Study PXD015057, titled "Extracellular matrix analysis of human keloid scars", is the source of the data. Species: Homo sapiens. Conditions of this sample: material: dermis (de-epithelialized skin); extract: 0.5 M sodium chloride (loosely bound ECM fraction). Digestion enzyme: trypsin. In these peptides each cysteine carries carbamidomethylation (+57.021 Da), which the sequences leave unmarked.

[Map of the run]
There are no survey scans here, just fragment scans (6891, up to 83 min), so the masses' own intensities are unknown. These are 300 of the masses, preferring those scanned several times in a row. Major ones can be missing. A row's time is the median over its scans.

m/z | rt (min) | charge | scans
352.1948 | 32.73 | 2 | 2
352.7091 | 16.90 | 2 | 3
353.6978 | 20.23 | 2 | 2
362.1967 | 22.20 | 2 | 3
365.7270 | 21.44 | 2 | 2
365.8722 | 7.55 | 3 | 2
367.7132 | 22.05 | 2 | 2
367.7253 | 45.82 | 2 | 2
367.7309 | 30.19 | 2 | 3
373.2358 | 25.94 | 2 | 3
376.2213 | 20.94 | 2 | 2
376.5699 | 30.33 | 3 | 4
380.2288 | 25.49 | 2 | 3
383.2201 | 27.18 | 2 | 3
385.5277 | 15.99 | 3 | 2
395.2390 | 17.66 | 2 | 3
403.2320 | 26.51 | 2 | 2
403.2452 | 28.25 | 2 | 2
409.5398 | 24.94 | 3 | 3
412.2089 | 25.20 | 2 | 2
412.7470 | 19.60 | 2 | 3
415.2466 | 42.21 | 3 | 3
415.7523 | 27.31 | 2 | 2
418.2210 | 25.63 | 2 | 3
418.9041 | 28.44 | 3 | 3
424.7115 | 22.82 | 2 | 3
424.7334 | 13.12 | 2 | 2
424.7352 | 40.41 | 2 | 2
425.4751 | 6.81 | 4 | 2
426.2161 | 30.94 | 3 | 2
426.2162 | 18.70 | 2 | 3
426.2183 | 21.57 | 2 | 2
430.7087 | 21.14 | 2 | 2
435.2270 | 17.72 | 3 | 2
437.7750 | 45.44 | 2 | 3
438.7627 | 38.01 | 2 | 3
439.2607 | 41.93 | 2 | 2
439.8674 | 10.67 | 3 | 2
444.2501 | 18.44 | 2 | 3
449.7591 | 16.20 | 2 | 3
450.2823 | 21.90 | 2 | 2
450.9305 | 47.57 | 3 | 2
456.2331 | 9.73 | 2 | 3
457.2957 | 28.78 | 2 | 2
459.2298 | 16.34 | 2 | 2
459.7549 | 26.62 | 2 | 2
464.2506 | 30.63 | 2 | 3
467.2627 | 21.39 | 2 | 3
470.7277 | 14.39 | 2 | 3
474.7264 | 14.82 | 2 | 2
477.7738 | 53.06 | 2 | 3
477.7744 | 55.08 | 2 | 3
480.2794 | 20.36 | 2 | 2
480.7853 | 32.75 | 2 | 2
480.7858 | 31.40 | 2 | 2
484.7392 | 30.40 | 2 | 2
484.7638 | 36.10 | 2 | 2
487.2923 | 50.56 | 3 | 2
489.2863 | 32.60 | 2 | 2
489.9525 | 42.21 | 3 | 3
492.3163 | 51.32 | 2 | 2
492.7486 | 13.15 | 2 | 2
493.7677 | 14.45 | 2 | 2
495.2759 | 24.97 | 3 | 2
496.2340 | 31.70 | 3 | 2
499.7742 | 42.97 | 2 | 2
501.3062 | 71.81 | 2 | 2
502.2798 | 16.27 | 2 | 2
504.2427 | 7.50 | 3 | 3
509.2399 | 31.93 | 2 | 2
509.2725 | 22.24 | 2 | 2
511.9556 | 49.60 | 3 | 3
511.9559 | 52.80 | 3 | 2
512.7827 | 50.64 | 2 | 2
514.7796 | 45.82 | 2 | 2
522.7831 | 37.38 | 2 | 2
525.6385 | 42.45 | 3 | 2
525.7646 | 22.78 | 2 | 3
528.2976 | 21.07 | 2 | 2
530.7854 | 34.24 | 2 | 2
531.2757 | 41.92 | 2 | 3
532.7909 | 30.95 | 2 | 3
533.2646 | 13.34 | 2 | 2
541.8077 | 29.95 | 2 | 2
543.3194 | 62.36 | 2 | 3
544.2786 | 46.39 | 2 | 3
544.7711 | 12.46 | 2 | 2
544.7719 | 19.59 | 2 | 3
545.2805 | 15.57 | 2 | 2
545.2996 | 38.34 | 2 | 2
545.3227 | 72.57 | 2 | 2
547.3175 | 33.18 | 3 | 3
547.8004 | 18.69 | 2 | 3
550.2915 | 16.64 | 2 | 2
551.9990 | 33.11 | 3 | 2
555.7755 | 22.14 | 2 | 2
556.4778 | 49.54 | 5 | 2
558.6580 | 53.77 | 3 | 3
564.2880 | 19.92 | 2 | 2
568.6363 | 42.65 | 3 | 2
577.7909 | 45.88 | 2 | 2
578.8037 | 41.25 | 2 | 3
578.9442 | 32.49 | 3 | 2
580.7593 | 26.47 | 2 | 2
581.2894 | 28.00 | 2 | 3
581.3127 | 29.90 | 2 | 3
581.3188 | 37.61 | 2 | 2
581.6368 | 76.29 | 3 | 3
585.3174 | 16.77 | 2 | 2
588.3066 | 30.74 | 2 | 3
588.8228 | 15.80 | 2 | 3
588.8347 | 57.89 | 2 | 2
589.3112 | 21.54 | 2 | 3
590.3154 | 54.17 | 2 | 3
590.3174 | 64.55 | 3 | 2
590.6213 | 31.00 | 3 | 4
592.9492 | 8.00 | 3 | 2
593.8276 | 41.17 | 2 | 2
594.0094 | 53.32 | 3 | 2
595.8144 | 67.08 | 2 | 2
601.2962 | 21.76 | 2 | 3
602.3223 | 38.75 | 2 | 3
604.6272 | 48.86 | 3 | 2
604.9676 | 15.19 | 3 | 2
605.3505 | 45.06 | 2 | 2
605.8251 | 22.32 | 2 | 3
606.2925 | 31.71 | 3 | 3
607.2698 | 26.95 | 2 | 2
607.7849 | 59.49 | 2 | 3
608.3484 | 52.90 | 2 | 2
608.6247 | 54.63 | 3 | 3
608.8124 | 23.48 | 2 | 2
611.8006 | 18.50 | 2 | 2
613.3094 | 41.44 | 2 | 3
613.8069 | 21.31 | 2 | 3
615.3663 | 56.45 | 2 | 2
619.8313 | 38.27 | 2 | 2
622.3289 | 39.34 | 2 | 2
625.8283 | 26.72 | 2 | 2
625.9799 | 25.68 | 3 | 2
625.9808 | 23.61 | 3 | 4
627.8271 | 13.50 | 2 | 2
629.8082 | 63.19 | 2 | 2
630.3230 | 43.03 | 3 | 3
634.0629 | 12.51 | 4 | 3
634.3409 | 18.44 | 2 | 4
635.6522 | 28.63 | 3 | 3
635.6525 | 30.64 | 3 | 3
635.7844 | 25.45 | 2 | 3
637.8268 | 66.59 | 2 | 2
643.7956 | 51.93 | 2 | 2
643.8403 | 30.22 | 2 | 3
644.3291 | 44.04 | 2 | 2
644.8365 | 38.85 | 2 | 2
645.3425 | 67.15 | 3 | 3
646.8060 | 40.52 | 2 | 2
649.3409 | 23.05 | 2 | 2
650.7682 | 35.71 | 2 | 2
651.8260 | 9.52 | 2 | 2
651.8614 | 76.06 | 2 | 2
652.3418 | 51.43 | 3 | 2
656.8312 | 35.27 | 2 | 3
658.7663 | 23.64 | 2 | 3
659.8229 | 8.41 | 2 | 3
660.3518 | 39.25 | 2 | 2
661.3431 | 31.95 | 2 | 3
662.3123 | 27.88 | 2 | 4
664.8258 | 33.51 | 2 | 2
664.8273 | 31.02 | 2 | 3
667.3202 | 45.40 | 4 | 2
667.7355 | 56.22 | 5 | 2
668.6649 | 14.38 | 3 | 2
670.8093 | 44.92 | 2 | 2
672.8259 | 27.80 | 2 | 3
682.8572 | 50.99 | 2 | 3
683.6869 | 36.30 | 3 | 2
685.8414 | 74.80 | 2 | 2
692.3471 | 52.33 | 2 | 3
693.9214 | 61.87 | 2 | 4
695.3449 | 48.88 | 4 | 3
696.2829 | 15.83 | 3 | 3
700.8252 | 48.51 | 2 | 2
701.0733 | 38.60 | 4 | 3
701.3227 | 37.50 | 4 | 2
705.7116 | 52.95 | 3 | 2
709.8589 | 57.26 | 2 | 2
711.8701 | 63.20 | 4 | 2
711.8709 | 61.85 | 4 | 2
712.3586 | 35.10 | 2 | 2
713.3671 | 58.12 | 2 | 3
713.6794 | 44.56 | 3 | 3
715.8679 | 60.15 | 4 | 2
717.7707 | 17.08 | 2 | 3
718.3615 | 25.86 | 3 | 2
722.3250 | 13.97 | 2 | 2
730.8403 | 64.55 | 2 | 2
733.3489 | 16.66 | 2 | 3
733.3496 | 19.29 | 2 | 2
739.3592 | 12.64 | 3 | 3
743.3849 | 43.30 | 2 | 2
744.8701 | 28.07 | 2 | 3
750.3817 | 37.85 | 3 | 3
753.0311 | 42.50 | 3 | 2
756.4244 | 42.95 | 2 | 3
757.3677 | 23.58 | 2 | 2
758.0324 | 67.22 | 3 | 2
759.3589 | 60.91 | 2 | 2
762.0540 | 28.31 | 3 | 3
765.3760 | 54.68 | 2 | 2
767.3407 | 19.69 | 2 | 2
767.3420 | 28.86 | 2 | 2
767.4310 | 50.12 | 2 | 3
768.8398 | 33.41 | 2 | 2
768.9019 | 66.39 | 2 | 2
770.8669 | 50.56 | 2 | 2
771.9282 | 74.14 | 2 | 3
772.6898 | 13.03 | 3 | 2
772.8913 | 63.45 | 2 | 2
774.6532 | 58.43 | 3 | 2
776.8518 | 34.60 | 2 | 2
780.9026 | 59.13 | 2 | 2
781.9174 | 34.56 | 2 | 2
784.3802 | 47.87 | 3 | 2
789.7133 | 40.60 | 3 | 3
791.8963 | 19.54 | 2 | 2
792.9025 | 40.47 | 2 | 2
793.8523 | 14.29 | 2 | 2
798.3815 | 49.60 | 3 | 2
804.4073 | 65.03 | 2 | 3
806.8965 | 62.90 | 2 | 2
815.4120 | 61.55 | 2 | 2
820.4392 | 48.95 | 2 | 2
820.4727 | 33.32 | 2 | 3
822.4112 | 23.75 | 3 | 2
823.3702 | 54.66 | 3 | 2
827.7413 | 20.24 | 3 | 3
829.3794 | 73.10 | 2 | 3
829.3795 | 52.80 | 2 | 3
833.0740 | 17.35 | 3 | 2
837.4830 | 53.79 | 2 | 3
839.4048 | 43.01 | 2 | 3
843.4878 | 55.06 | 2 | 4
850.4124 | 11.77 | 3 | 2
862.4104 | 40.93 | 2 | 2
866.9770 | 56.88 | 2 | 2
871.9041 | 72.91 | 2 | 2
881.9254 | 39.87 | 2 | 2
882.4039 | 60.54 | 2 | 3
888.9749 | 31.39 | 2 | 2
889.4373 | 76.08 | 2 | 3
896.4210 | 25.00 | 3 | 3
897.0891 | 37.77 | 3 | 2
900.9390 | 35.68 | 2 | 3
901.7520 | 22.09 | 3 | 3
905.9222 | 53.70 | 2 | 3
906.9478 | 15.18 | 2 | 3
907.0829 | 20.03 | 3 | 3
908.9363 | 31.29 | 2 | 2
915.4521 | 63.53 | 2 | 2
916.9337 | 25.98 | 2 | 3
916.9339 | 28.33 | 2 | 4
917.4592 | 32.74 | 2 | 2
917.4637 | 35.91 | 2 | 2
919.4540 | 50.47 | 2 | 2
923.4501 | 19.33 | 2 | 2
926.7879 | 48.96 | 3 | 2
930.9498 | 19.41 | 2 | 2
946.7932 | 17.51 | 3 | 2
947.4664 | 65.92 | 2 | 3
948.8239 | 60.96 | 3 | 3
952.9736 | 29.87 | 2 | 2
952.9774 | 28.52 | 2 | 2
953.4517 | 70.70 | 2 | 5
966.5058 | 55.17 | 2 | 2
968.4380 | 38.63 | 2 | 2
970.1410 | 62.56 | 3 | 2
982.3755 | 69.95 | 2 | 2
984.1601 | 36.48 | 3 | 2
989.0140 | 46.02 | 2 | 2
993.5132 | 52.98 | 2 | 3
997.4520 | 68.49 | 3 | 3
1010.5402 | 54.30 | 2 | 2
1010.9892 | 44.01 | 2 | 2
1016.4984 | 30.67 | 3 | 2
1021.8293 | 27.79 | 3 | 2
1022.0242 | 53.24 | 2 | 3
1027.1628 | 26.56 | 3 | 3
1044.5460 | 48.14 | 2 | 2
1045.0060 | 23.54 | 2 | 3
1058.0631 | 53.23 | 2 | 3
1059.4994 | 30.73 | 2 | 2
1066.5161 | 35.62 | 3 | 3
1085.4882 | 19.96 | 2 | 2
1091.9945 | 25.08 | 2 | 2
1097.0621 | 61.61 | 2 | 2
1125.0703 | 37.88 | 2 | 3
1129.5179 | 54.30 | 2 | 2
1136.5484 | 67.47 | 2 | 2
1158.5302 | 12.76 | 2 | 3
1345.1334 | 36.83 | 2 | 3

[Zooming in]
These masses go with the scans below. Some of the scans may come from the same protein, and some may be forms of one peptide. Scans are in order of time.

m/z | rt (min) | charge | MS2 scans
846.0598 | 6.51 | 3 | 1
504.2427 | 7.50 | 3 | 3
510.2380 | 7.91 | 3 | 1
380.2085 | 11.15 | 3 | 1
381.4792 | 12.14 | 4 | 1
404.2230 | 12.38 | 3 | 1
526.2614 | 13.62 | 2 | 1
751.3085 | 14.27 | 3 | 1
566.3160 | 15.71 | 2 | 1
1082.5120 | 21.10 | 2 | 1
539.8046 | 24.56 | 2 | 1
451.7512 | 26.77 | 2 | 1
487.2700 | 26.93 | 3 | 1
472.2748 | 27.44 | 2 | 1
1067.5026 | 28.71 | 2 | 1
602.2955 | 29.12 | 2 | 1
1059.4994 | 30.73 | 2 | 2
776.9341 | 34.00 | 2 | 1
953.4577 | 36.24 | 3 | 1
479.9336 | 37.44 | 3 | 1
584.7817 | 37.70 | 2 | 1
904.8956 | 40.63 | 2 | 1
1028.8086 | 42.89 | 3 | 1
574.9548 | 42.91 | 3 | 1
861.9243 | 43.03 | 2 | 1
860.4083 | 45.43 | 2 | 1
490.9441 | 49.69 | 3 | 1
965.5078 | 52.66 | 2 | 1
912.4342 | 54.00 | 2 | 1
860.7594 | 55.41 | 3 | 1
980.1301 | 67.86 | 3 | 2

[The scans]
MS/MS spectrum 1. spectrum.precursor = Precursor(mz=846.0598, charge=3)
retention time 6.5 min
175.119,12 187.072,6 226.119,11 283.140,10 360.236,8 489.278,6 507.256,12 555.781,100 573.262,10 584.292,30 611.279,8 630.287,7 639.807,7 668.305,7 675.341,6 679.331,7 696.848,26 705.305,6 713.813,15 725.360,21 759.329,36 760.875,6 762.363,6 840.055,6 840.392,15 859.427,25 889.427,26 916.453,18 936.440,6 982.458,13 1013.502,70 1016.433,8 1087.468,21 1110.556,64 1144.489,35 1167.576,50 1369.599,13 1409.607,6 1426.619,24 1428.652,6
Assignments: 175.12 -> y1; 360.24 -> y3; 489.28 -> y4; 675.34 -> y6; 859.43 -> y8; 916.45 -> y9; 1013.50 -> y10; 507.26 -> y10²⁺; 1110.56 -> y11; 555.78 -> y11²⁺; 1167.58 -> y12; 584.29 -> y12²⁺; 696.85 -> y14²⁺; 725.36 -> y15²⁺; 760.88 -> y16²⁺; 889.43 -> y19²⁺; 982.46 -> y21²⁺; 187.07 -> b2; 573.26 -> b6; 630.29 -> b7; 759.33 -> b8; 1016.43 -> b11; 1087.47 -> b12; 1144.49 -> b13; 1369.60 -> b15; 1426.62 -> b16; 713.81 -> b16²⁺; 639.81 -> y13-NH3²⁺; 705.31 -> b16-NH3²⁺; 840.06 -> precursor-H2O³⁺; 840.39 -> precursor-NH3³⁺; 226.12 -> internal PQ; 283.14 -> internal GPQ
ID: GESGNKGEP[Oxidation]GSAGPQGPPGPSGEEGKR (prob. 70%)
Protein: Collagen alpha-2(I) chain (COL1A2, P08123), if the peptide is right

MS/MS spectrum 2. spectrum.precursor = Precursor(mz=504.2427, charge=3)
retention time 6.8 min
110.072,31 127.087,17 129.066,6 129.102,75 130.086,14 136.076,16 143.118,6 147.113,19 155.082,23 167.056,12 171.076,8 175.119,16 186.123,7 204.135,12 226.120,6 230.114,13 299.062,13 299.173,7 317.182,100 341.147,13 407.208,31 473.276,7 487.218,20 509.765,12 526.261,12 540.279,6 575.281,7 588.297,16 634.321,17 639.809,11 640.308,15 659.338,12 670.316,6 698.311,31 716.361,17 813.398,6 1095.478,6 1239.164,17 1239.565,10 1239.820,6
Assignments: 147.11 -> y1; 204.14 -> y2; 317.18 -> y3; 473.28 -> y5; 588.30 -> y6; 659.34 -> y7; 716.36 -> y8; 813.40 -> y9; 407.21 -> y9²⁺; 487.22 -> b5; 698.31 -> b8; 1095.48 -> b13; 129.10 -> y1-H2O; 130.09 -> y1-NH3; 186.12 -> y2-H2O; 299.17 -> y3-H2O; 341.15 -> b4-NH3; 171.08 -> b4-NH3²⁺; 670.32 -> a8; 127.09 -> internal PG-CO; 129.07 -> internal GA; 155.08 -> internal PG; 226.12 -> internal PGA
ID: GDKGEPGGPGADGVP[Oxidation]GK (prob. 90%)
Protein: Collagen alpha-1(III) chain (COL3A1, P02461)

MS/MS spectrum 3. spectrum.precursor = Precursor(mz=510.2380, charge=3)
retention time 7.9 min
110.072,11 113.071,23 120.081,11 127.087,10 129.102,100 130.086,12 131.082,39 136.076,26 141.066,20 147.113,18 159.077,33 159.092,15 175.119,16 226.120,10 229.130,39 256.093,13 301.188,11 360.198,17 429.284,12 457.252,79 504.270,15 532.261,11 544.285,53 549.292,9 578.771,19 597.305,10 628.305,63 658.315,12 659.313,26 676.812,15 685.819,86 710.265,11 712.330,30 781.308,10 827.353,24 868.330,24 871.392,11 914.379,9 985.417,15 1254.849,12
Assignments: 175.12 -> y1; 360.20 -> y3; 457.25 -> y4; 229.13 -> y4²⁺; 544.29 -> y5; 659.31 -> y6; 871.39 -> y8; 578.77 -> y10²⁺; 628.31 -> y11²⁺; 685.82 -> y12²⁺; 159.08 -> b2; 658.32 -> b6; 985.42 -> b9; 676.81 -> y12-H2O²⁺; 141.07 -> b2-H2O; 256.09 -> b3-H2O; 131.08 -> a2; 226.12 -> internal PQ
ID: GTDVREPDDSPQGR (prob. 99%)
Protein: C-type mannose receptor 2 (MRC2, Q9UBG0)

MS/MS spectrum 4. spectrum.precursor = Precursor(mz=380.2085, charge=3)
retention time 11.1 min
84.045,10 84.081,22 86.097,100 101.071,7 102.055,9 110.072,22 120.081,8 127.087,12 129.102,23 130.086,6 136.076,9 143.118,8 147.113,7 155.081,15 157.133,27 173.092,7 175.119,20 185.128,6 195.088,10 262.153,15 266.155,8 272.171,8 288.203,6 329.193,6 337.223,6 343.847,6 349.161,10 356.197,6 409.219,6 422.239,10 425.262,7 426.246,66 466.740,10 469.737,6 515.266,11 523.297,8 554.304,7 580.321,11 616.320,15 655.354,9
Assignments: 175.12 -> y1; 272.17 -> y2; 329.19 -> y3; 426.25 -> y4; 523.30 -> y5; 262.15 -> y5²⁺; 580.32 -> y6; 195.09 -> b2; 349.16 -> b4; 616.32 -> b7; 409.22 -> y4-NH3; 127.09 -> internal PG-CO; 155.08 -> internal PG; 422.24 -> internal PGPIG; 86.10 -> imm. L/I; 110.07 -> imm. H
ID: GHPGPIGPPGPR (prob. 99%)
Protein: Collagen alpha-1(III) chain (COL3A1, P02461)

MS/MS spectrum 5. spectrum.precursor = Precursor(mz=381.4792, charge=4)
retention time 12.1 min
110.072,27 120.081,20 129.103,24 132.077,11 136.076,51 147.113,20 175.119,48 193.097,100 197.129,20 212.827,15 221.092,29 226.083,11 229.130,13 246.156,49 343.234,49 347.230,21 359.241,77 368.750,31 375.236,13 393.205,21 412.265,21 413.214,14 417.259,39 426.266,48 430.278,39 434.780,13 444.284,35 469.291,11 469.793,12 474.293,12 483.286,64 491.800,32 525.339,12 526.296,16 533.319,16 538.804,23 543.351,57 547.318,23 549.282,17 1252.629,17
Assignments: 175.12 -> y1; 246.16 -> y2; 359.24 -> y3; 430.28 -> y4; 347.23 -> b6²⁺; 426.27 -> b8²⁺; 483.29 -> b9²⁺; 547.32 -> b10²⁺; 229.13 -> y2-NH3; 412.27 -> y4-H2O; 417.26 -> b8-H2O²⁺; 538.80 -> b10-NH3²⁺
ID: RRPLLGASNQALAR (prob. 99%)
Protein: Eosinophil peroxidase (EPX, P11678)

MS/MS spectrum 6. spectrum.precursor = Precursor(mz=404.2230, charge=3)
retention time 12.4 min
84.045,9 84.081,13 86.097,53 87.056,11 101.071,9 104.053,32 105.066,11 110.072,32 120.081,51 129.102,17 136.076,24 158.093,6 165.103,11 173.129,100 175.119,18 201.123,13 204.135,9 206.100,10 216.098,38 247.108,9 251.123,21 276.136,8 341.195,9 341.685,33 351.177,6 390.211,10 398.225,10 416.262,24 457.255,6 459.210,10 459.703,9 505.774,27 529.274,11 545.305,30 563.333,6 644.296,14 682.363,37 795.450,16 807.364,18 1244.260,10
Assignments: 175.12 -> y1; 416.26 -> y4; 545.31 -> y5; 682.36 -> y6; 341.69 -> y6²⁺; 795.45 -> y7; 398.23 -> y7²⁺; 505.77 -> y9²⁺; 201.12 -> b2; 158.09 -> y1-NH3; 173.13 -> a2; 216.10 -> internal SQ; 84.05 -> imm. E-H2O; 86.10 -> imm. L/I; 101.07 -> imm. Q; 110.07 -> imm. H
ID: SLSQIHEAAVR (prob. 99%)
Protein: Myoferlin (MYOF, Q9NZM1)

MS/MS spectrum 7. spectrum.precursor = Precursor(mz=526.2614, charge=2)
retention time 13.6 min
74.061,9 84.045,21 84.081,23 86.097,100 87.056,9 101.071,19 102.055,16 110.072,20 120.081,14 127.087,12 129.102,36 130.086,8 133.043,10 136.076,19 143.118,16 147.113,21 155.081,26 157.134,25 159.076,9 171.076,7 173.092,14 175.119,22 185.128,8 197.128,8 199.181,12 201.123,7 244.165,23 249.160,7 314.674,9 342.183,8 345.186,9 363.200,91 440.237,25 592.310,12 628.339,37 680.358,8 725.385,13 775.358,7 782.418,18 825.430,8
Assignments: 175.12 -> y1; 345.19 -> y3; 628.34 -> y6; 314.67 -> y6²⁺; 363.20 -> y7²⁺; 782.42 -> y8; 440.24 -> y9²⁺; 127.09 -> internal PG-CO; 155.08 -> internal PG; 171.08 -> internal P[Oxidation]G; 86.10 -> imm. L/I
ID: GDPGPP[Oxidation]GIP[Oxidation]GR (prob. 70%)
Protein: Collagen alpha-1(III) chain (COL3A1, P02461), if the peptide is right

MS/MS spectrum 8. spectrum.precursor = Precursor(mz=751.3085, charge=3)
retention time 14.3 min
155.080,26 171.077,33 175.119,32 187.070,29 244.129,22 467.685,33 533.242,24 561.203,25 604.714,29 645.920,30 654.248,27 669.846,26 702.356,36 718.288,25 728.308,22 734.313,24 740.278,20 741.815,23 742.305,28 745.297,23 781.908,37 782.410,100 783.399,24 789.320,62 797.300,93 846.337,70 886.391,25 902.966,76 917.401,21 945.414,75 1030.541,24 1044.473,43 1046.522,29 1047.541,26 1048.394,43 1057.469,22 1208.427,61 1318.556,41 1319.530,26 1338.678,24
Assignments: 175.12 -> y1; 740.28 -> y6; 797.30 -> y7; 467.69 -> y8²⁺; 1048.39 -> y10; 1208.43 -> y11; 604.71 -> y11²⁺; 654.25 -> y12²⁺; 561.20 -> b4; 789.32 -> b6; 846.34 -> b7; 945.41 -> b8; 1044.47 -> b9; 1318.56 -> b12; 728.31 -> b13²⁺; 745.30 -> precursor-H2O³⁺
ID: RCEDLDGVVCGGHGTCSCGR (prob. 99%)
Protein: Integrin beta-like protein 1 (ITGBL1, O95965)

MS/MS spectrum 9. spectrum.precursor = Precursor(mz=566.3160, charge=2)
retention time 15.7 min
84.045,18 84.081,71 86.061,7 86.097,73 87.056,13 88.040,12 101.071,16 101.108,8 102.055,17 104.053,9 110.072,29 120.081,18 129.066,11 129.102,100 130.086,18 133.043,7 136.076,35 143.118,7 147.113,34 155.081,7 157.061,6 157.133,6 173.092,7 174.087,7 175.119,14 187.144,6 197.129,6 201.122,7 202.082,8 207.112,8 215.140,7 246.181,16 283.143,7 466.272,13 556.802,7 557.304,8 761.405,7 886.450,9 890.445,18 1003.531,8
Assignments: 147.11 -> y1; 246.18 -> y2; 761.41 -> y7; 890.45 -> y8; 1003.53 -> y9; 886.45 -> b8; 129.10 -> y1-H2O; 130.09 -> y1-NH3; 101.11 -> a1; 84.05 -> imm. E-H2O; 84.08 -> imm. K-NH3; 86.10 -> imm. L/I; 88.04 -> imm. D; 102.06 -> imm. E
ID: KLEADSLEVK (prob. 99%)
Protein: Early endosome antigen 1 (EEA1, Q15075)

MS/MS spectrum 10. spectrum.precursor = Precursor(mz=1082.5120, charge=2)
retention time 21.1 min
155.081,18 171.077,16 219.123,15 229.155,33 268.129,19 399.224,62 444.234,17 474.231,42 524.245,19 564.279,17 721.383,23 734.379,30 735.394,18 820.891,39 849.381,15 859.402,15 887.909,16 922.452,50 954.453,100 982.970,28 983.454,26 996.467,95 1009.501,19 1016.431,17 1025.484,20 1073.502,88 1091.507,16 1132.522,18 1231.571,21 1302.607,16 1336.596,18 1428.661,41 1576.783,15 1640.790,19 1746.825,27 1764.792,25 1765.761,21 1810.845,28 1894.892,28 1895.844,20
Assignments: 474.23 -> y4; 1073.50 -> y10; 1231.57 -> y12; 1302.61 -> y13; 1640.79 -> y17; 820.89 -> y17²⁺; 1810.85 -> y19; 954.45 -> y20²⁺; 982.97 -> y21²⁺; 524.25 -> b7; 1091.51 -> b14; 268.13 -> internal GPP[Oxidation]
ID: GAAGPP[Oxidation]GPP[Oxidation]GAAGTP[Oxidation]GLQGMP[Oxidation]GER (prob. 35%)
Protein: Collagen alpha-1(III) chain (COL3A1, P02461), if the peptide is right

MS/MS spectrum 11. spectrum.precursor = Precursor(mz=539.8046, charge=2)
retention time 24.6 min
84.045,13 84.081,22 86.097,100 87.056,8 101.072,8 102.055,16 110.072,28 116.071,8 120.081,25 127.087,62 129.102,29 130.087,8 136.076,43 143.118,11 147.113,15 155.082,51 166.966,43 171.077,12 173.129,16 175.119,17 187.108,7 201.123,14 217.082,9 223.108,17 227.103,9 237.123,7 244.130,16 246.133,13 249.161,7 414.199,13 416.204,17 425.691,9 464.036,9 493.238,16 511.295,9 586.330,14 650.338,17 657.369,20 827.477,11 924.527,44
Assignments: 175.12 -> y1; 586.33 -> y6; 657.37 -> y7; 827.48 -> y9; 924.53 -> y10; 511.30 -> y11²⁺; 155.08 -> b2; 127.09 -> a2; 171.08 -> internal P[Oxidation]G; 86.10 -> imm. L/I
ID: GPPGLAGAP[Oxidation]GLR (prob. 70%)
Protein: Collagen alpha-1(III) chain (COL3A1, P02461), if the peptide is right

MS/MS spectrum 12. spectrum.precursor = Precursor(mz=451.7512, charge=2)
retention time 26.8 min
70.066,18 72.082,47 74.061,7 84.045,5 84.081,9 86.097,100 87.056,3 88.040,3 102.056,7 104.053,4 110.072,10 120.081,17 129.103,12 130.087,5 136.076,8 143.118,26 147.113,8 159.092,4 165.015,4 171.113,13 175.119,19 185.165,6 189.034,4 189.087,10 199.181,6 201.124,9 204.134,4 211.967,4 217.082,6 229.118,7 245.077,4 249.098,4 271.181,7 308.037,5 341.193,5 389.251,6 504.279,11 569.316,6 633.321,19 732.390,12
Assignments: 175.12 -> y1; 389.25 -> y3; 504.28 -> y4; 633.32 -> y5; 732.39 -> y6; 171.11 -> b2; 143.12 -> a2; 189.09 -> internal DT-CO; 201.12 -> internal VE-CO; 217.08 -> internal DT; 229.12 -> internal VE; 245.08 -> internal ED; 72.08 -> imm. V; 74.06 -> imm. T; 84.05 -> imm. E-H2O; 86.10 -> imm. L/I; 88.04 -> imm. D; 102.06 -> imm. E
ID: GLVEDTLR (prob. 99%)
Protein: Plectin (PLEC, Q15149)

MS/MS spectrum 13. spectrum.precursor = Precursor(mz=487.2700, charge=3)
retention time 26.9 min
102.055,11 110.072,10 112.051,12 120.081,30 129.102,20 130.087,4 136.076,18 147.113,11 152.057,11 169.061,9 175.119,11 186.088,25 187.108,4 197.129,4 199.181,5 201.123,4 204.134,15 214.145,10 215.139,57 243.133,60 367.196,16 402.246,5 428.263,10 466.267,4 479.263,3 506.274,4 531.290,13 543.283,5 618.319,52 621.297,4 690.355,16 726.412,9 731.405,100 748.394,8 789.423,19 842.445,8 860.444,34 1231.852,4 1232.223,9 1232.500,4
Assignments: 147.11 -> y1; 204.13 -> y2; 367.20 -> y3; 466.27 -> y4; 726.41 -> y6; 621.30 -> b5; 129.10 -> y1-H2O; 130.09 -> y1-NH3; 187.11 -> y2-NH3; 102.06 -> imm. E; 110.07 -> imm. H; 120.08 -> imm. F; 136.08 -> imm. Y
ID: KPEHELFLVYGK (prob. 99%)
Protein: Prolow-density lipoprotein receptor-related protein 1 (LRP1, Q07954)
Likely also present: GQVFDVGPR, 2+, precursor 487.76. Ions: 175.12 -> y1; 186.09 -> b2; 428.26 -> y4; 543.28 -> y5; 690.36 -> y6; 789.42 -> y7

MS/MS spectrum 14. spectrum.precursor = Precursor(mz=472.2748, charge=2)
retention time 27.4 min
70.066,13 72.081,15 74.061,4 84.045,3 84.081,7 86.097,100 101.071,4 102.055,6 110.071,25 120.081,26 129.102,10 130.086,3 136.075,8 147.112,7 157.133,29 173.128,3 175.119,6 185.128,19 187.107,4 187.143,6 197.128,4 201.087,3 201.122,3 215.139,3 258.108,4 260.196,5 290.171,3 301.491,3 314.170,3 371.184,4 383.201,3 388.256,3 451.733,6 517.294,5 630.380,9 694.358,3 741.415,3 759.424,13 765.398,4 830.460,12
Assignments: 147.11 -> y1; 260.20 -> y2; 630.38 -> y5; 759.42 -> y6; 185.13 -> b2; 314.17 -> b3; 129.10 -> y1-H2O; 130.09 -> y1-NH3; 741.42 -> y6-H2O; 157.13 -> a2; 258.11 -> internal EQ; 84.05 -> imm. E-H2O; 84.08 -> imm. K-NH3; 86.10 -> imm. L/I; 101.07 -> imm. Q; 102.06 -> imm. E
ID: ALEEQLLK (prob. 98%)
Protein: Cysteine-rich hydrophobic domain-containing protein 2 (CHIC2, Q9UKJ5)

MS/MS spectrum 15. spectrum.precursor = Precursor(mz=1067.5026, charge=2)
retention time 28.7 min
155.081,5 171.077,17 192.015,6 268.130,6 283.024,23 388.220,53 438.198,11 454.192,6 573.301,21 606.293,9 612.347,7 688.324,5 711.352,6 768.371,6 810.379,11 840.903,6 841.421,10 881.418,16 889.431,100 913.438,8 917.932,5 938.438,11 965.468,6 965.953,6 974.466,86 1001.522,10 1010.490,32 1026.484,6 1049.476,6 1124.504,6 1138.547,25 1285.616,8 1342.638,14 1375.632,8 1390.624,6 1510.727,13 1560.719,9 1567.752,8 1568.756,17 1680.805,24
Assignments: 388.22 -> y4; 573.30 -> y6; 688.32 -> y7; 913.44 -> y10; 1010.49 -> y11; 1138.55 -> y13; 1285.62 -> y14; 1342.64 -> y15; 1510.73 -> y17; 1567.75 -> y18; 1680.81 -> y19; 840.90 -> y19²⁺; 889.43 -> y20²⁺; 917.93 -> y21²⁺; 974.47 -> y22²⁺; 454.19 -> b5; 1124.50 -> b13; 1375.63 -> b16; 965.47 -> y22-H2O²⁺; 965.95 -> y22-NH3²⁺; 1049.48 -> b12-H2O; 155.08 -> internal GP; 171.08 -> internal P[Oxidation]G; 268.13 -> internal P[Oxidation]GP; 438.20 -> internal P[Oxidation]GPP[Oxidation]G
ID: GEP[Oxidation]GPP[Oxidation]GPAGFAGPPGADGQP[Oxidation]GAK (prob. 40%)
Protein: Collagen alpha-1(I) chain (COL1A1, P02452), if the peptide is right

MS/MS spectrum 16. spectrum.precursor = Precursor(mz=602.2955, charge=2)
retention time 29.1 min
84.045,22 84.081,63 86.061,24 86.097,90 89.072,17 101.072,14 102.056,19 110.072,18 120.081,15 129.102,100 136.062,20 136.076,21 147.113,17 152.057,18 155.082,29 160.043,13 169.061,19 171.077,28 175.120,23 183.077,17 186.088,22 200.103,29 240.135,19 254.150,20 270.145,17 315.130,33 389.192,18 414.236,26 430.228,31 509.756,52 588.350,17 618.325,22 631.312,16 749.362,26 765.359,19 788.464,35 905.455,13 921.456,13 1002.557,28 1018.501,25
Assignments: 147.11 -> y1; 414.24 -> y4; 618.33 -> y6; 749.36 -> y7; 905.46 -> y9; 1018.50 -> y10; 509.76 -> y10²⁺; 186.09 -> b2; 129.10 -> y1-H2O; 169.06 -> b2-NH3; 270.15 -> internal P[Oxidation]GV; 84.05 -> imm. Q-NH3; 84.08 -> imm. K-NH3; 101.07 -> imm. Q; 120.08 -> imm. F
ID: GQP[Oxidation]GVMGFP[Oxidation]GPK (prob. 65%); else GQPGVM[Oxidation]GFP[Oxidation]GPK (prob. 5%)
The peaks do not settle the modification site.
Protein: Collagen alpha-1(III) chain (COL3A1, P02461) (or a close relative), if the peptide is right

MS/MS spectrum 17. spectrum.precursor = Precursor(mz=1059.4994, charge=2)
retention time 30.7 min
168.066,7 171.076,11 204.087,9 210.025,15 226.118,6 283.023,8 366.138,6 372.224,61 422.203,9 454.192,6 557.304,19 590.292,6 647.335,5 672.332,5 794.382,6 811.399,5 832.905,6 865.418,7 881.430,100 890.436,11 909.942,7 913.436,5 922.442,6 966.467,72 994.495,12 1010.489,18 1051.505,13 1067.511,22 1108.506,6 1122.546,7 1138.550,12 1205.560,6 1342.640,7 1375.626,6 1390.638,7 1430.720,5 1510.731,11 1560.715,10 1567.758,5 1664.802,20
Assignments: 372.22 -> y4; 557.30 -> y6; 672.33 -> y7; 913.44 -> y10; 1010.49 -> y11; 1067.51 -> y12; 1138.55 -> y13; 1342.64 -> y15; 1510.73 -> y17; 1567.76 -> y18; 1664.80 -> y19; 832.91 -> y19²⁺; 881.43 -> y20²⁺; 909.94 -> y21²⁺; 966.47 -> y22²⁺; 454.19 -> b5; 1108.51 -> b13; 1205.56 -> b14; 1375.63 -> b16; 171.08 -> internal P[Oxidation]G; 226.12 -> internal QP; 422.20 -> internal P[Oxidation]GPPG
ID: GEP[Oxidation]GPPGPAGFAGPP[Oxidation]GADGQPGAK (prob. 75%)
Protein: Collagen alpha-1(I) chain (COL1A1, P02452), if the peptide is right

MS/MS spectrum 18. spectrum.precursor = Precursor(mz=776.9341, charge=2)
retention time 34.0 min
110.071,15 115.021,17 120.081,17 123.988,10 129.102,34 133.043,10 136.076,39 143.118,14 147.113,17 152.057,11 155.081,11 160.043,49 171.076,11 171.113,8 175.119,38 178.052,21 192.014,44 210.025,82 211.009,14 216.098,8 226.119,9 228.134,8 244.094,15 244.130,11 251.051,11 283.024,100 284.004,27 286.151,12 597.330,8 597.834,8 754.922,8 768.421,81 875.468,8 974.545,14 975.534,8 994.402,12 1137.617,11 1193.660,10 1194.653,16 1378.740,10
Assignments: 175.12 -> y1; 875.47 -> b8; 974.55 -> b9; 1137.62 -> b10; 1378.74 -> b12; 286.15 -> y2-NH3; 768.42 -> precursor-NH3²⁺; 136.08 -> imm. Y
ID: RLNAYTGVVYLQR (prob. 90%)
Protein: Fibulin-2 (FBLN2, P98095)

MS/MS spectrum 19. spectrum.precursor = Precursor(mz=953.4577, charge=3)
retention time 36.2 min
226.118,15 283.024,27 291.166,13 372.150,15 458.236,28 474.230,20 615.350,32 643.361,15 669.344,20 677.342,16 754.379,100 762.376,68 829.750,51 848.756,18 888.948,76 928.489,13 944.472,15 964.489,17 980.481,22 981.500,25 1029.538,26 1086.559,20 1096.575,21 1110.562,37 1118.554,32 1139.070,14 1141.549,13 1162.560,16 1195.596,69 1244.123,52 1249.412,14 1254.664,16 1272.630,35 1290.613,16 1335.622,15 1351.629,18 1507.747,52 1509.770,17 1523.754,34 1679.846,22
Assignments: 458.24 -> y4; 643.36 -> y6; 928.49 -> y9; 1096.58 -> y11; 669.34 -> y14²⁺; 1507.75 -> y16; 754.38 -> y16²⁺; 1110.56 -> y23²⁺; 1139.07 -> y24²⁺; 1195.60 -> y25²⁺; 1244.12 -> y26²⁺; 1272.63 -> y27²⁺; 848.76 -> y27³⁺; 372.15 -> b4; 1351.63 -> b14; 981.50 -> y10-H2O; 226.12 -> internal GPA
ID: GEQGPP[Oxidation]GPP[Oxidation]GFQGLP[Oxidation]GPSGPAGEVGKPGER (prob. 35%)
Protein: Collagen alpha-2(I) chain (COL1A2, P08123), if the peptide is right

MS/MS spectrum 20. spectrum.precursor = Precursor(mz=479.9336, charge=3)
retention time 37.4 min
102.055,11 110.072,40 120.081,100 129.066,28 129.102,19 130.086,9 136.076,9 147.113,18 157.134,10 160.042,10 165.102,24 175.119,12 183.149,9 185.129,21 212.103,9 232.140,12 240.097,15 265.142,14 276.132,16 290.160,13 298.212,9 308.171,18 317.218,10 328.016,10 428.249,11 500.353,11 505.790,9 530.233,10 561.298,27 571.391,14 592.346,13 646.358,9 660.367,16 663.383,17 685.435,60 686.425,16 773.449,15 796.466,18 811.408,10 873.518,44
Assignments: 147.11 -> y1; 317.22 -> y3; 592.35 -> y5; 663.38 -> y6; 873.52 -> y8; 505.79 -> y9²⁺; 129.10 -> y1-H2O; 130.09 -> y1-NH3; 428.25 -> y4-NH3; 646.36 -> y6-NH3; 240.10 -> b2-H2O; 102.06 -> a1; 276.13 -> internal FQ; 308.17 -> internal GIH; 110.07 -> imm. H; 120.08 -> imm. F
ID: EQGIHPLAFQGLK (prob. 99%)
Protein: Podocan (PODN, Q7Z5L7)
Likely also present: IALVITDGR, 2+, precursor 479.29. Ions: 175.12 -> y1; 185.13 -> b2; 232.14 -> y2; 298.21 -> b3; 561.30 -> y5; 660.37 -> y6; 773.45 -> y7

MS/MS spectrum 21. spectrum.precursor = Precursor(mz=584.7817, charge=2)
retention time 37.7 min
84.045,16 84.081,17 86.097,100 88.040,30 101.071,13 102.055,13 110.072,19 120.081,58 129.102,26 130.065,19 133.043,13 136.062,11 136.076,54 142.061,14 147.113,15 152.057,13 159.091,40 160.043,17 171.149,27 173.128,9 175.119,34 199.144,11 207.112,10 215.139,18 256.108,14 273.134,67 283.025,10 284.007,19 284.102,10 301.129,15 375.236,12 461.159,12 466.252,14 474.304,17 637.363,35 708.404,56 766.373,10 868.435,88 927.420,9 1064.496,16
Assignments: 175.12 -> y1; 375.24 -> y3; 474.30 -> y4; 637.36 -> y5; 708.40 -> y6; 868.44 -> y7; 301.13 -> b2; 461.16 -> b3; 284.10 -> b2-NH3; 273.13 -> a2; 171.15 -> internal VV-CO; 199.14 -> internal VV; 133.04 -> imm. C(cam); 136.08 -> imm. Y; 159.09 -> imm. W
ID: NWCAYVVTR (prob. 99%)
Protein: EMILIN-1 (EMILIN1, Q9Y6C2)

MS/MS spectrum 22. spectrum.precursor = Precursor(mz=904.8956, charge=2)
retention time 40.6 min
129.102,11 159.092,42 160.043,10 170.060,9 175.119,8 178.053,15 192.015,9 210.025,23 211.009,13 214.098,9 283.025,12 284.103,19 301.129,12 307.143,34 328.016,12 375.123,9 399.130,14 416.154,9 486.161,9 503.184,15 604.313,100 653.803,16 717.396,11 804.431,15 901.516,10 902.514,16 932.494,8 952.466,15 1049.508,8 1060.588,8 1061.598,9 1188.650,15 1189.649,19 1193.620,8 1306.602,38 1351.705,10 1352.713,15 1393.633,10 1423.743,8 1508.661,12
Assignments: 307.14 -> y2; 604.31 -> y5; 717.40 -> y6; 804.43 -> y7; 932.49 -> y8; 301.13 -> b2; 416.15 -> b3; 503.18 -> b4; 129.10 -> y1-H2O; 284.10 -> b2-NH3; 399.13 -> b3-NH3; 486.16 -> b4-NH3; 159.09 -> imm. W
ID: WNDSPCN[Deamidated]QSLPSICK via the M+2 peak (prob. 85%)
Protein: C-type mannose receptor 2 (MRC2, Q9UBG0)

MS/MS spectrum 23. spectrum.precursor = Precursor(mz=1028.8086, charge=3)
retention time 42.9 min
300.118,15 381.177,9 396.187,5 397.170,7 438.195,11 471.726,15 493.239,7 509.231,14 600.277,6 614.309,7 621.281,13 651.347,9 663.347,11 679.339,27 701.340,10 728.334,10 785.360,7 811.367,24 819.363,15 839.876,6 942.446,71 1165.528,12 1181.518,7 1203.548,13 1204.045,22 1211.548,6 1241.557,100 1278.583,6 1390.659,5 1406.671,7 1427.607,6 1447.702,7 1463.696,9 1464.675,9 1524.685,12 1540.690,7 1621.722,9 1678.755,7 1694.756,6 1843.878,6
Assignments: 614.31 -> y6; 701.34 -> y7; 942.45 -> y10; 471.73 -> y10²⁺; 1241.56 -> y13; 621.28 -> y13²⁺; 1427.61 -> y15; 1524.69 -> y16; 1621.72 -> y17; 811.37 -> y17²⁺; 1678.76 -> y18; 839.88 -> y18²⁺; 1203.55 -> y25²⁺; 679.34 -> b8; 1406.67 -> b15; 1463.70 -> b16; 1843.88 -> b20; 651.35 -> a8; 300.12 -> internal GEP[Oxidation]; 381.18 -> internal P[Oxidation]GP[Oxidation]P; 396.19 -> internal P[Oxidation]GPQ; 397.17 -> internal PGEP[Oxidation]; 438.20 -> internal P[Oxidation]GP[Oxidation]PG; 493.24 -> internal PGAP[Oxidation]GP; 600.28 -> internal P[Oxidation]GPQGF; 1204.05 -> y25²⁺ 13C
ID: GLP[Oxidation]GP[Oxidation]PGAP[Oxidation]GPQGFQGPPGEP[Oxidation]GEP[Oxidation]GASGPMGPR (prob. 15%); else GLP[Oxidation]GPP[Oxidation]GAPGP[Oxidation]QGFQGPPGEP[Oxidation]GEP[Oxidation]GASGPMGPR (prob. 15%)
The peaks do not settle the modification site.
Protein: Collagen alpha-1(I) chain (COL1A1, P02452), if the peptide is right

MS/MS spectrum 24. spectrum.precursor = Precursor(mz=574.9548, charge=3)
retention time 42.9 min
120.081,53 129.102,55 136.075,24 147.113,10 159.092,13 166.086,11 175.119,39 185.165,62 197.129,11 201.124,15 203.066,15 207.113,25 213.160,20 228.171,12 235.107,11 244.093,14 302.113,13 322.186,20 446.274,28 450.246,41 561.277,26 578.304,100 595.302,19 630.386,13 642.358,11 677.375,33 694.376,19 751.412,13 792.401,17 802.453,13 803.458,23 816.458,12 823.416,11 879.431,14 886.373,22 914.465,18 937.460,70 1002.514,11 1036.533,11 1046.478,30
Assignments: 175.12 -> y1; 322.19 -> y2; 450.25 -> y3; 578.30 -> y4; 677.38 -> y5; 792.40 -> y6; 879.43 -> y7; 228.17 -> b2; 642.36 -> b5; 1046.48 -> b9; 561.28 -> y4-NH3; 201.12 -> internal IS; 203.07 -> internal SD; 302.11 -> internal WD; 120.08 -> imm. F; 159.09 -> imm. W
ID: VKWDISDSDVQQFR (prob. 98%)
Protein: Collagen alpha-1(XIV) chain (COL14A1, Q05707)

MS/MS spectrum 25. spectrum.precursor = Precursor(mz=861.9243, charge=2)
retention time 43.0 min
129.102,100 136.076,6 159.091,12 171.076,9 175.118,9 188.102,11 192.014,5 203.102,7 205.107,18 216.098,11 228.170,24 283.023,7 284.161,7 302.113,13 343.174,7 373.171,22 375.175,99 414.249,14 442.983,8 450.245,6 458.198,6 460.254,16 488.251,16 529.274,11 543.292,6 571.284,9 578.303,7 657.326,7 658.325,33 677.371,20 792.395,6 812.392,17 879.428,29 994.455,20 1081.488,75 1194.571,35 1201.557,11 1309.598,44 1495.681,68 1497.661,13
The same neutral mass as scan 24, in a different charge state and at about the same time. The peaks in common include scan 24's b2, y1, y3, y4, y5, y6 and y7.
Assignments: 175.12 -> y1; 450.25 -> y3; 578.30 -> y4; 677.37 -> y5; 792.40 -> y6; 879.43 -> y7; 994.46 -> y8; 1081.49 -> y9; 1194.57 -> y10; 1309.60 -> y11; 1495.68 -> y12; 812.39 -> y13²⁺; 228.17 -> b2; 414.25 -> b3; 529.27 -> b4; 302.11 -> internal WD; 543.29 -> internal KWDI; 159.09 -> imm. W
ID: VKWDISDSDVQQFR (prob. 99%)
Protein: Collagen alpha-1(XIV) chain (COL14A1, Q05707)

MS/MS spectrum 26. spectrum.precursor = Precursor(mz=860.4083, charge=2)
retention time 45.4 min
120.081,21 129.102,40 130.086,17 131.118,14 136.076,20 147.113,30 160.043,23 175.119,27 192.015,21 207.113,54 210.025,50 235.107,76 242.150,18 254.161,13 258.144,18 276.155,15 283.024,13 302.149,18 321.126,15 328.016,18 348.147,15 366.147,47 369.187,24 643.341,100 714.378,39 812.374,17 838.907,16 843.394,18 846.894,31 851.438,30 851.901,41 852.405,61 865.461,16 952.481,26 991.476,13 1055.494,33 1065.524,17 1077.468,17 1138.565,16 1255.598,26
Assignments: 147.11 -> y1; 276.16 -> y2; 643.34 -> y6; 714.38 -> y7; 851.44 -> y8; 952.48 -> y9; 1138.57 -> y10; 235.11 -> b2; 366.15 -> b3; 129.10 -> y1-H2O; 130.09 -> y1-NH3; 258.14 -> y2-H2O; 207.11 -> a2; 120.08 -> imm. F
ID: SFMVN[Deamidated]WTHAPGNVEK via the M+2 peak (prob. 85%)
Protein: Collagen alpha-1(XIV) chain (COL14A1, Q05707)

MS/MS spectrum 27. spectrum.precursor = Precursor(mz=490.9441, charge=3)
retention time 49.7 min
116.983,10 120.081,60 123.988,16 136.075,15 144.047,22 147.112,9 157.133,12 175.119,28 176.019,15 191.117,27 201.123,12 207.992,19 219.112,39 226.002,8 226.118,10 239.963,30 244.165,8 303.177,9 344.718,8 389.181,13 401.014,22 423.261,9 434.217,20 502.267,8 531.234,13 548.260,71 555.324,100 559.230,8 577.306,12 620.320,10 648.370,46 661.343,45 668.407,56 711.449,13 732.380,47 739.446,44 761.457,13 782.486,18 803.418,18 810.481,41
Assignments: 175.12 -> y1; 303.18 -> y2; 434.22 -> y3; 548.26 -> y4; 661.34 -> y5; 732.38 -> y6; 803.42 -> y7; 555.32 -> b5; 668.41 -> b6; 739.45 -> b7; 810.48 -> b8; 531.23 -> y4-NH3; 711.45 -> a7; 782.49 -> a8
ID: RIGLDLAALNMQR (prob. 99%)
Protein: Eosinophil peroxidase (EPX, P11678)

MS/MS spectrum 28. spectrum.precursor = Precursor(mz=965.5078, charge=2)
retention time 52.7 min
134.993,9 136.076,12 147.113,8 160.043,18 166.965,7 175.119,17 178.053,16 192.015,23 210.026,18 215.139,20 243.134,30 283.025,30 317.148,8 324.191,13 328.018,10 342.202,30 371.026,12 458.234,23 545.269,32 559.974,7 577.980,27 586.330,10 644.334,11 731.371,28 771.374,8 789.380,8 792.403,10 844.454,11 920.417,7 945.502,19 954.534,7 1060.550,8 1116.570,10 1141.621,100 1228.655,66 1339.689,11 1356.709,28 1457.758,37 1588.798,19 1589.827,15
Assignments: -
ID: no confident match

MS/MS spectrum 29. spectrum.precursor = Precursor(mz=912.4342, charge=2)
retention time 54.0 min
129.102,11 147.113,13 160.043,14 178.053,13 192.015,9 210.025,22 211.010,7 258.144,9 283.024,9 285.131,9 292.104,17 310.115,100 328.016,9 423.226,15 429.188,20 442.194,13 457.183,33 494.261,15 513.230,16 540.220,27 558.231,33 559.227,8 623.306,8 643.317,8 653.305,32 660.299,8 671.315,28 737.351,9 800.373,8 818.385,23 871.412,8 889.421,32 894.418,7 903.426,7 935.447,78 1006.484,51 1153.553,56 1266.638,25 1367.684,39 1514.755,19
Assignments: 147.11 -> y1; 423.23 -> y3; 494.26 -> y4; 623.31 -> y5; 737.35 -> y6; 935.45 -> y8; 1006.48 -> y9; 1153.55 -> y10; 1266.64 -> y11; 1367.68 -> y12; 1514.76 -> y13; 310.12 -> b3; 457.18 -> b4; 558.23 -> b5; 671.32 -> b6; 818.39 -> b7; 889.42 -> b8; 129.10 -> y1-H2O; 258.14 -> y2-H2O; 292.10 -> b3-H2O; 540.22 -> b5-H2O; 653.31 -> b6-H2O; 800.37 -> b7-H2O; 871.41 -> b8-H2O; 429.19 -> a4; 643.32 -> a6; 903.43 -> precursor-H2O²⁺; 442.19 -> internal PTNE; 513.23 -> internal PTNEA; 660.30 -> internal PTNEAF
ID: DGHFTLFAPTNEAFEK (prob. 99%)
Protein: Periostin (POSTN, Q15063)

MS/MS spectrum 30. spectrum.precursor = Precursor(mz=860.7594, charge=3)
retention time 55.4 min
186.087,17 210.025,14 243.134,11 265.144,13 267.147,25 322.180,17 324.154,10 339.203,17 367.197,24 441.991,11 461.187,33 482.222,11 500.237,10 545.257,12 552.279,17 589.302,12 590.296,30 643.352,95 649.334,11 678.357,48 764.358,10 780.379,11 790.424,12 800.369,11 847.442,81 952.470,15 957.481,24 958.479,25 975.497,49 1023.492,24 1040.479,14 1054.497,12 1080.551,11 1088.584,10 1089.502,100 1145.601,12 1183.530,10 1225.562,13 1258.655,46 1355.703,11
Assignments: 643.35 -> y6; 322.18 -> y6²⁺; 790.42 -> y7; 847.44 -> y8; 975.50 -> y9; 1088.58 -> y10; 1145.60 -> y11; 1258.66 -> y12; 1355.70 -> y13; 678.36 -> y13²⁺; 186.09 -> b2; 552.28 -> b6; 1054.50 -> b11; 1225.56 -> b13; 958.48 -> y9-NH3; 367.20 -> internal P[Oxidation]GPV
ID: GQP[Oxidation]GPVGPQGYNGPP[Oxidation]GLQGFP[Oxidation]GLQGR (prob. 35%)
Protein: Collagen alpha-2(IV) chain (COL4A2, P08572), if the peptide is right

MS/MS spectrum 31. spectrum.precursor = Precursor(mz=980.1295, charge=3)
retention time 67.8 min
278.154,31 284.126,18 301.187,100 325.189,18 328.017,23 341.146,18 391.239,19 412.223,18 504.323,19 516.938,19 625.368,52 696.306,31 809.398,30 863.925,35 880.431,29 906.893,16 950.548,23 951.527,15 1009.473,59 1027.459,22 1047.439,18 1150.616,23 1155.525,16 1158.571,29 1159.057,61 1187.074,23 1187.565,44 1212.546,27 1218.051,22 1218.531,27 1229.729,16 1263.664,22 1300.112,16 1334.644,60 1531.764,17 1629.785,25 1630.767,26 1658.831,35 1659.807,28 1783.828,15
Assignments: 278.15 -> y2; 391.24 -> y3; 504.32 -> y4; 1629.79 -> y14; 863.93 -> y15²⁺; 1158.57 -> y21²⁺; 1187.07 -> y22²⁺; 284.13 -> b3; 341.15 -> b4; 1027.46 -> b11; 1155.53 -> b12; 1212.55 -> b13; 1047.44 -> b21²⁺; 1218.05 -> b24²⁺
ID: GPEGPQGPP[Oxidation]GHQGPPGPDECEILDIIMK (prob. 35%)
Protein: Collagen alpha-1(VI) chain (COL6A1, P12109), if the peptide is right

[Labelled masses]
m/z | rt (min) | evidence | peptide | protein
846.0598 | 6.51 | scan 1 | GESGNKGEP[Oxidation]GSAGPQGPPGPSGEEGKR (uncertain) | COL1A2, if the peptide is right
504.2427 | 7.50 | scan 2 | GDKGEPGGPGADGVP[Oxidation]GK | COL3A1
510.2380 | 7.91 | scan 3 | GTDVREPDDSPQGR | MRC2
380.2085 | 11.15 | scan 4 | GHPGPIGPPGPR | COL3A1
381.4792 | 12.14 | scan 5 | RRPLLGASNQALAR | EPX
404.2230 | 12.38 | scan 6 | SLSQIHEAAVR | MYOF
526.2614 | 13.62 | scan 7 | GDPGPP[Oxidation]GIP[Oxidation]GR (uncertain) | COL3A1, if the peptide is right
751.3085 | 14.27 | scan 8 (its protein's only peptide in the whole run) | RCEDLDGVVCGGHGTCSCGR | ITGBL1 (rests on one peptide)
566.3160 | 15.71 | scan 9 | KLEADSLEVK | EEA1
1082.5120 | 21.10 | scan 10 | GAAGPP[Oxidation]GPP[Oxidation]GAAGTP[Oxidation]GLQGMP[Oxidation]GER (only a guess) | COL3A1, if the peptide is right
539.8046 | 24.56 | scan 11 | GPPGLAGAP[Oxidation]GLR (uncertain) | COL3A1, if the peptide is right
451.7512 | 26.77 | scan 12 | GLVEDTLR | PLEC
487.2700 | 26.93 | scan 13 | KPEHELFLVYGK | LRP1
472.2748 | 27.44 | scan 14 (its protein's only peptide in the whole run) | ALEEQLLK | CHIC2 (rests on one peptide)
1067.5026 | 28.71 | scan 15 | GEP[Oxidation]GPP[Oxidation]GPAGFAGPPGADGQP[Oxidation]GAK (only a guess) | COL1A1, if the peptide is right
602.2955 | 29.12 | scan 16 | GQP[Oxidation]GVMGFP[Oxidation]GPK (uncertain) | COL3A1 (or a close relative), if the peptide is right
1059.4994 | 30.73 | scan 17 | GEP[Oxidation]GPPGPAGFAGPP[Oxidation]GADGQPGAK (uncertain) | COL1A1, if the peptide is right
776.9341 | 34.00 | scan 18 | RLNAYTGVVYLQR | FBLN2
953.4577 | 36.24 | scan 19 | GEQGPP[Oxidation]GPP[Oxidation]GFQGLP[Oxidation]GPSGPAGEVGKPGER (only a guess) | COL1A2, if the peptide is right
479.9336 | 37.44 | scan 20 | EQGIHPLAFQGLK | PODN
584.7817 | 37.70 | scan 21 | NWCAYVVTR | EMILIN1
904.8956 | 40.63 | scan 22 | WNDSPCN[Deamidated]QSLPSICK via the M+2 peak | MRC2
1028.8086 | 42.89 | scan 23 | GLP[Oxidation]GP[Oxidation]PGAP[Oxidation]GPQGFQGPPGEP[Oxidation]GEP[Oxidation]GASGPMGPR (only a guess) | COL1A1, if the peptide is right
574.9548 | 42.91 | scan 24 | VKWDISDSDVQQFR | COL14A1
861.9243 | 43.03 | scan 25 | VKWDISDSDVQQFR | COL14A1
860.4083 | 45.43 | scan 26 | SFMVN[Deamidated]WTHAPGNVEK via the M+2 peak | COL14A1
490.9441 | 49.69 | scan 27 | RIGLDLAALNMQR | EPX
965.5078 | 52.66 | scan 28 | no label | -
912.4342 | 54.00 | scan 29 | DGHFTLFAPTNEAFEK | POSTN
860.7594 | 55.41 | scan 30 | GQP[Oxidation]GPVGPQGYNGPP[Oxidation]GLQGFP[Oxidation]GLQGR (only a guess) | COL4A2, if the peptide is right
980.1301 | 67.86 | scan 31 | GPEGPQGPP[Oxidation]GHQGPPGPDECEILDIIMK (only a guess) | COL6A1, if the peptide is right

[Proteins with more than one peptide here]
- Scans 2 and 4: 2 peptides of Collagen alpha-1(III) chain (COL3A1, P02461). These scans cover residues 741-757 and 1155-1166 of its 1466 residues. Scans 7, 10, 11 and 16 may belong here too.
- Scans 3 and 22: 2 peptides of C-type mannose receptor 2 (MRC2, Q9UBG0). These scans cover residues 491-505 and 813-826 of its 1479 residues.
- Scans 5 and 27: 2 peptides of Eosinophil peroxidase (EPX, P11678). These scans cover residues 156-169 and 550-562 of its 715 residues.
- Scans 24, 25 and 26: 2 peptides of Collagen alpha-1(XIV) chain (COL14A1, Q05707). These scans cover residues 368-382 and 753-766 of its 1796 residues.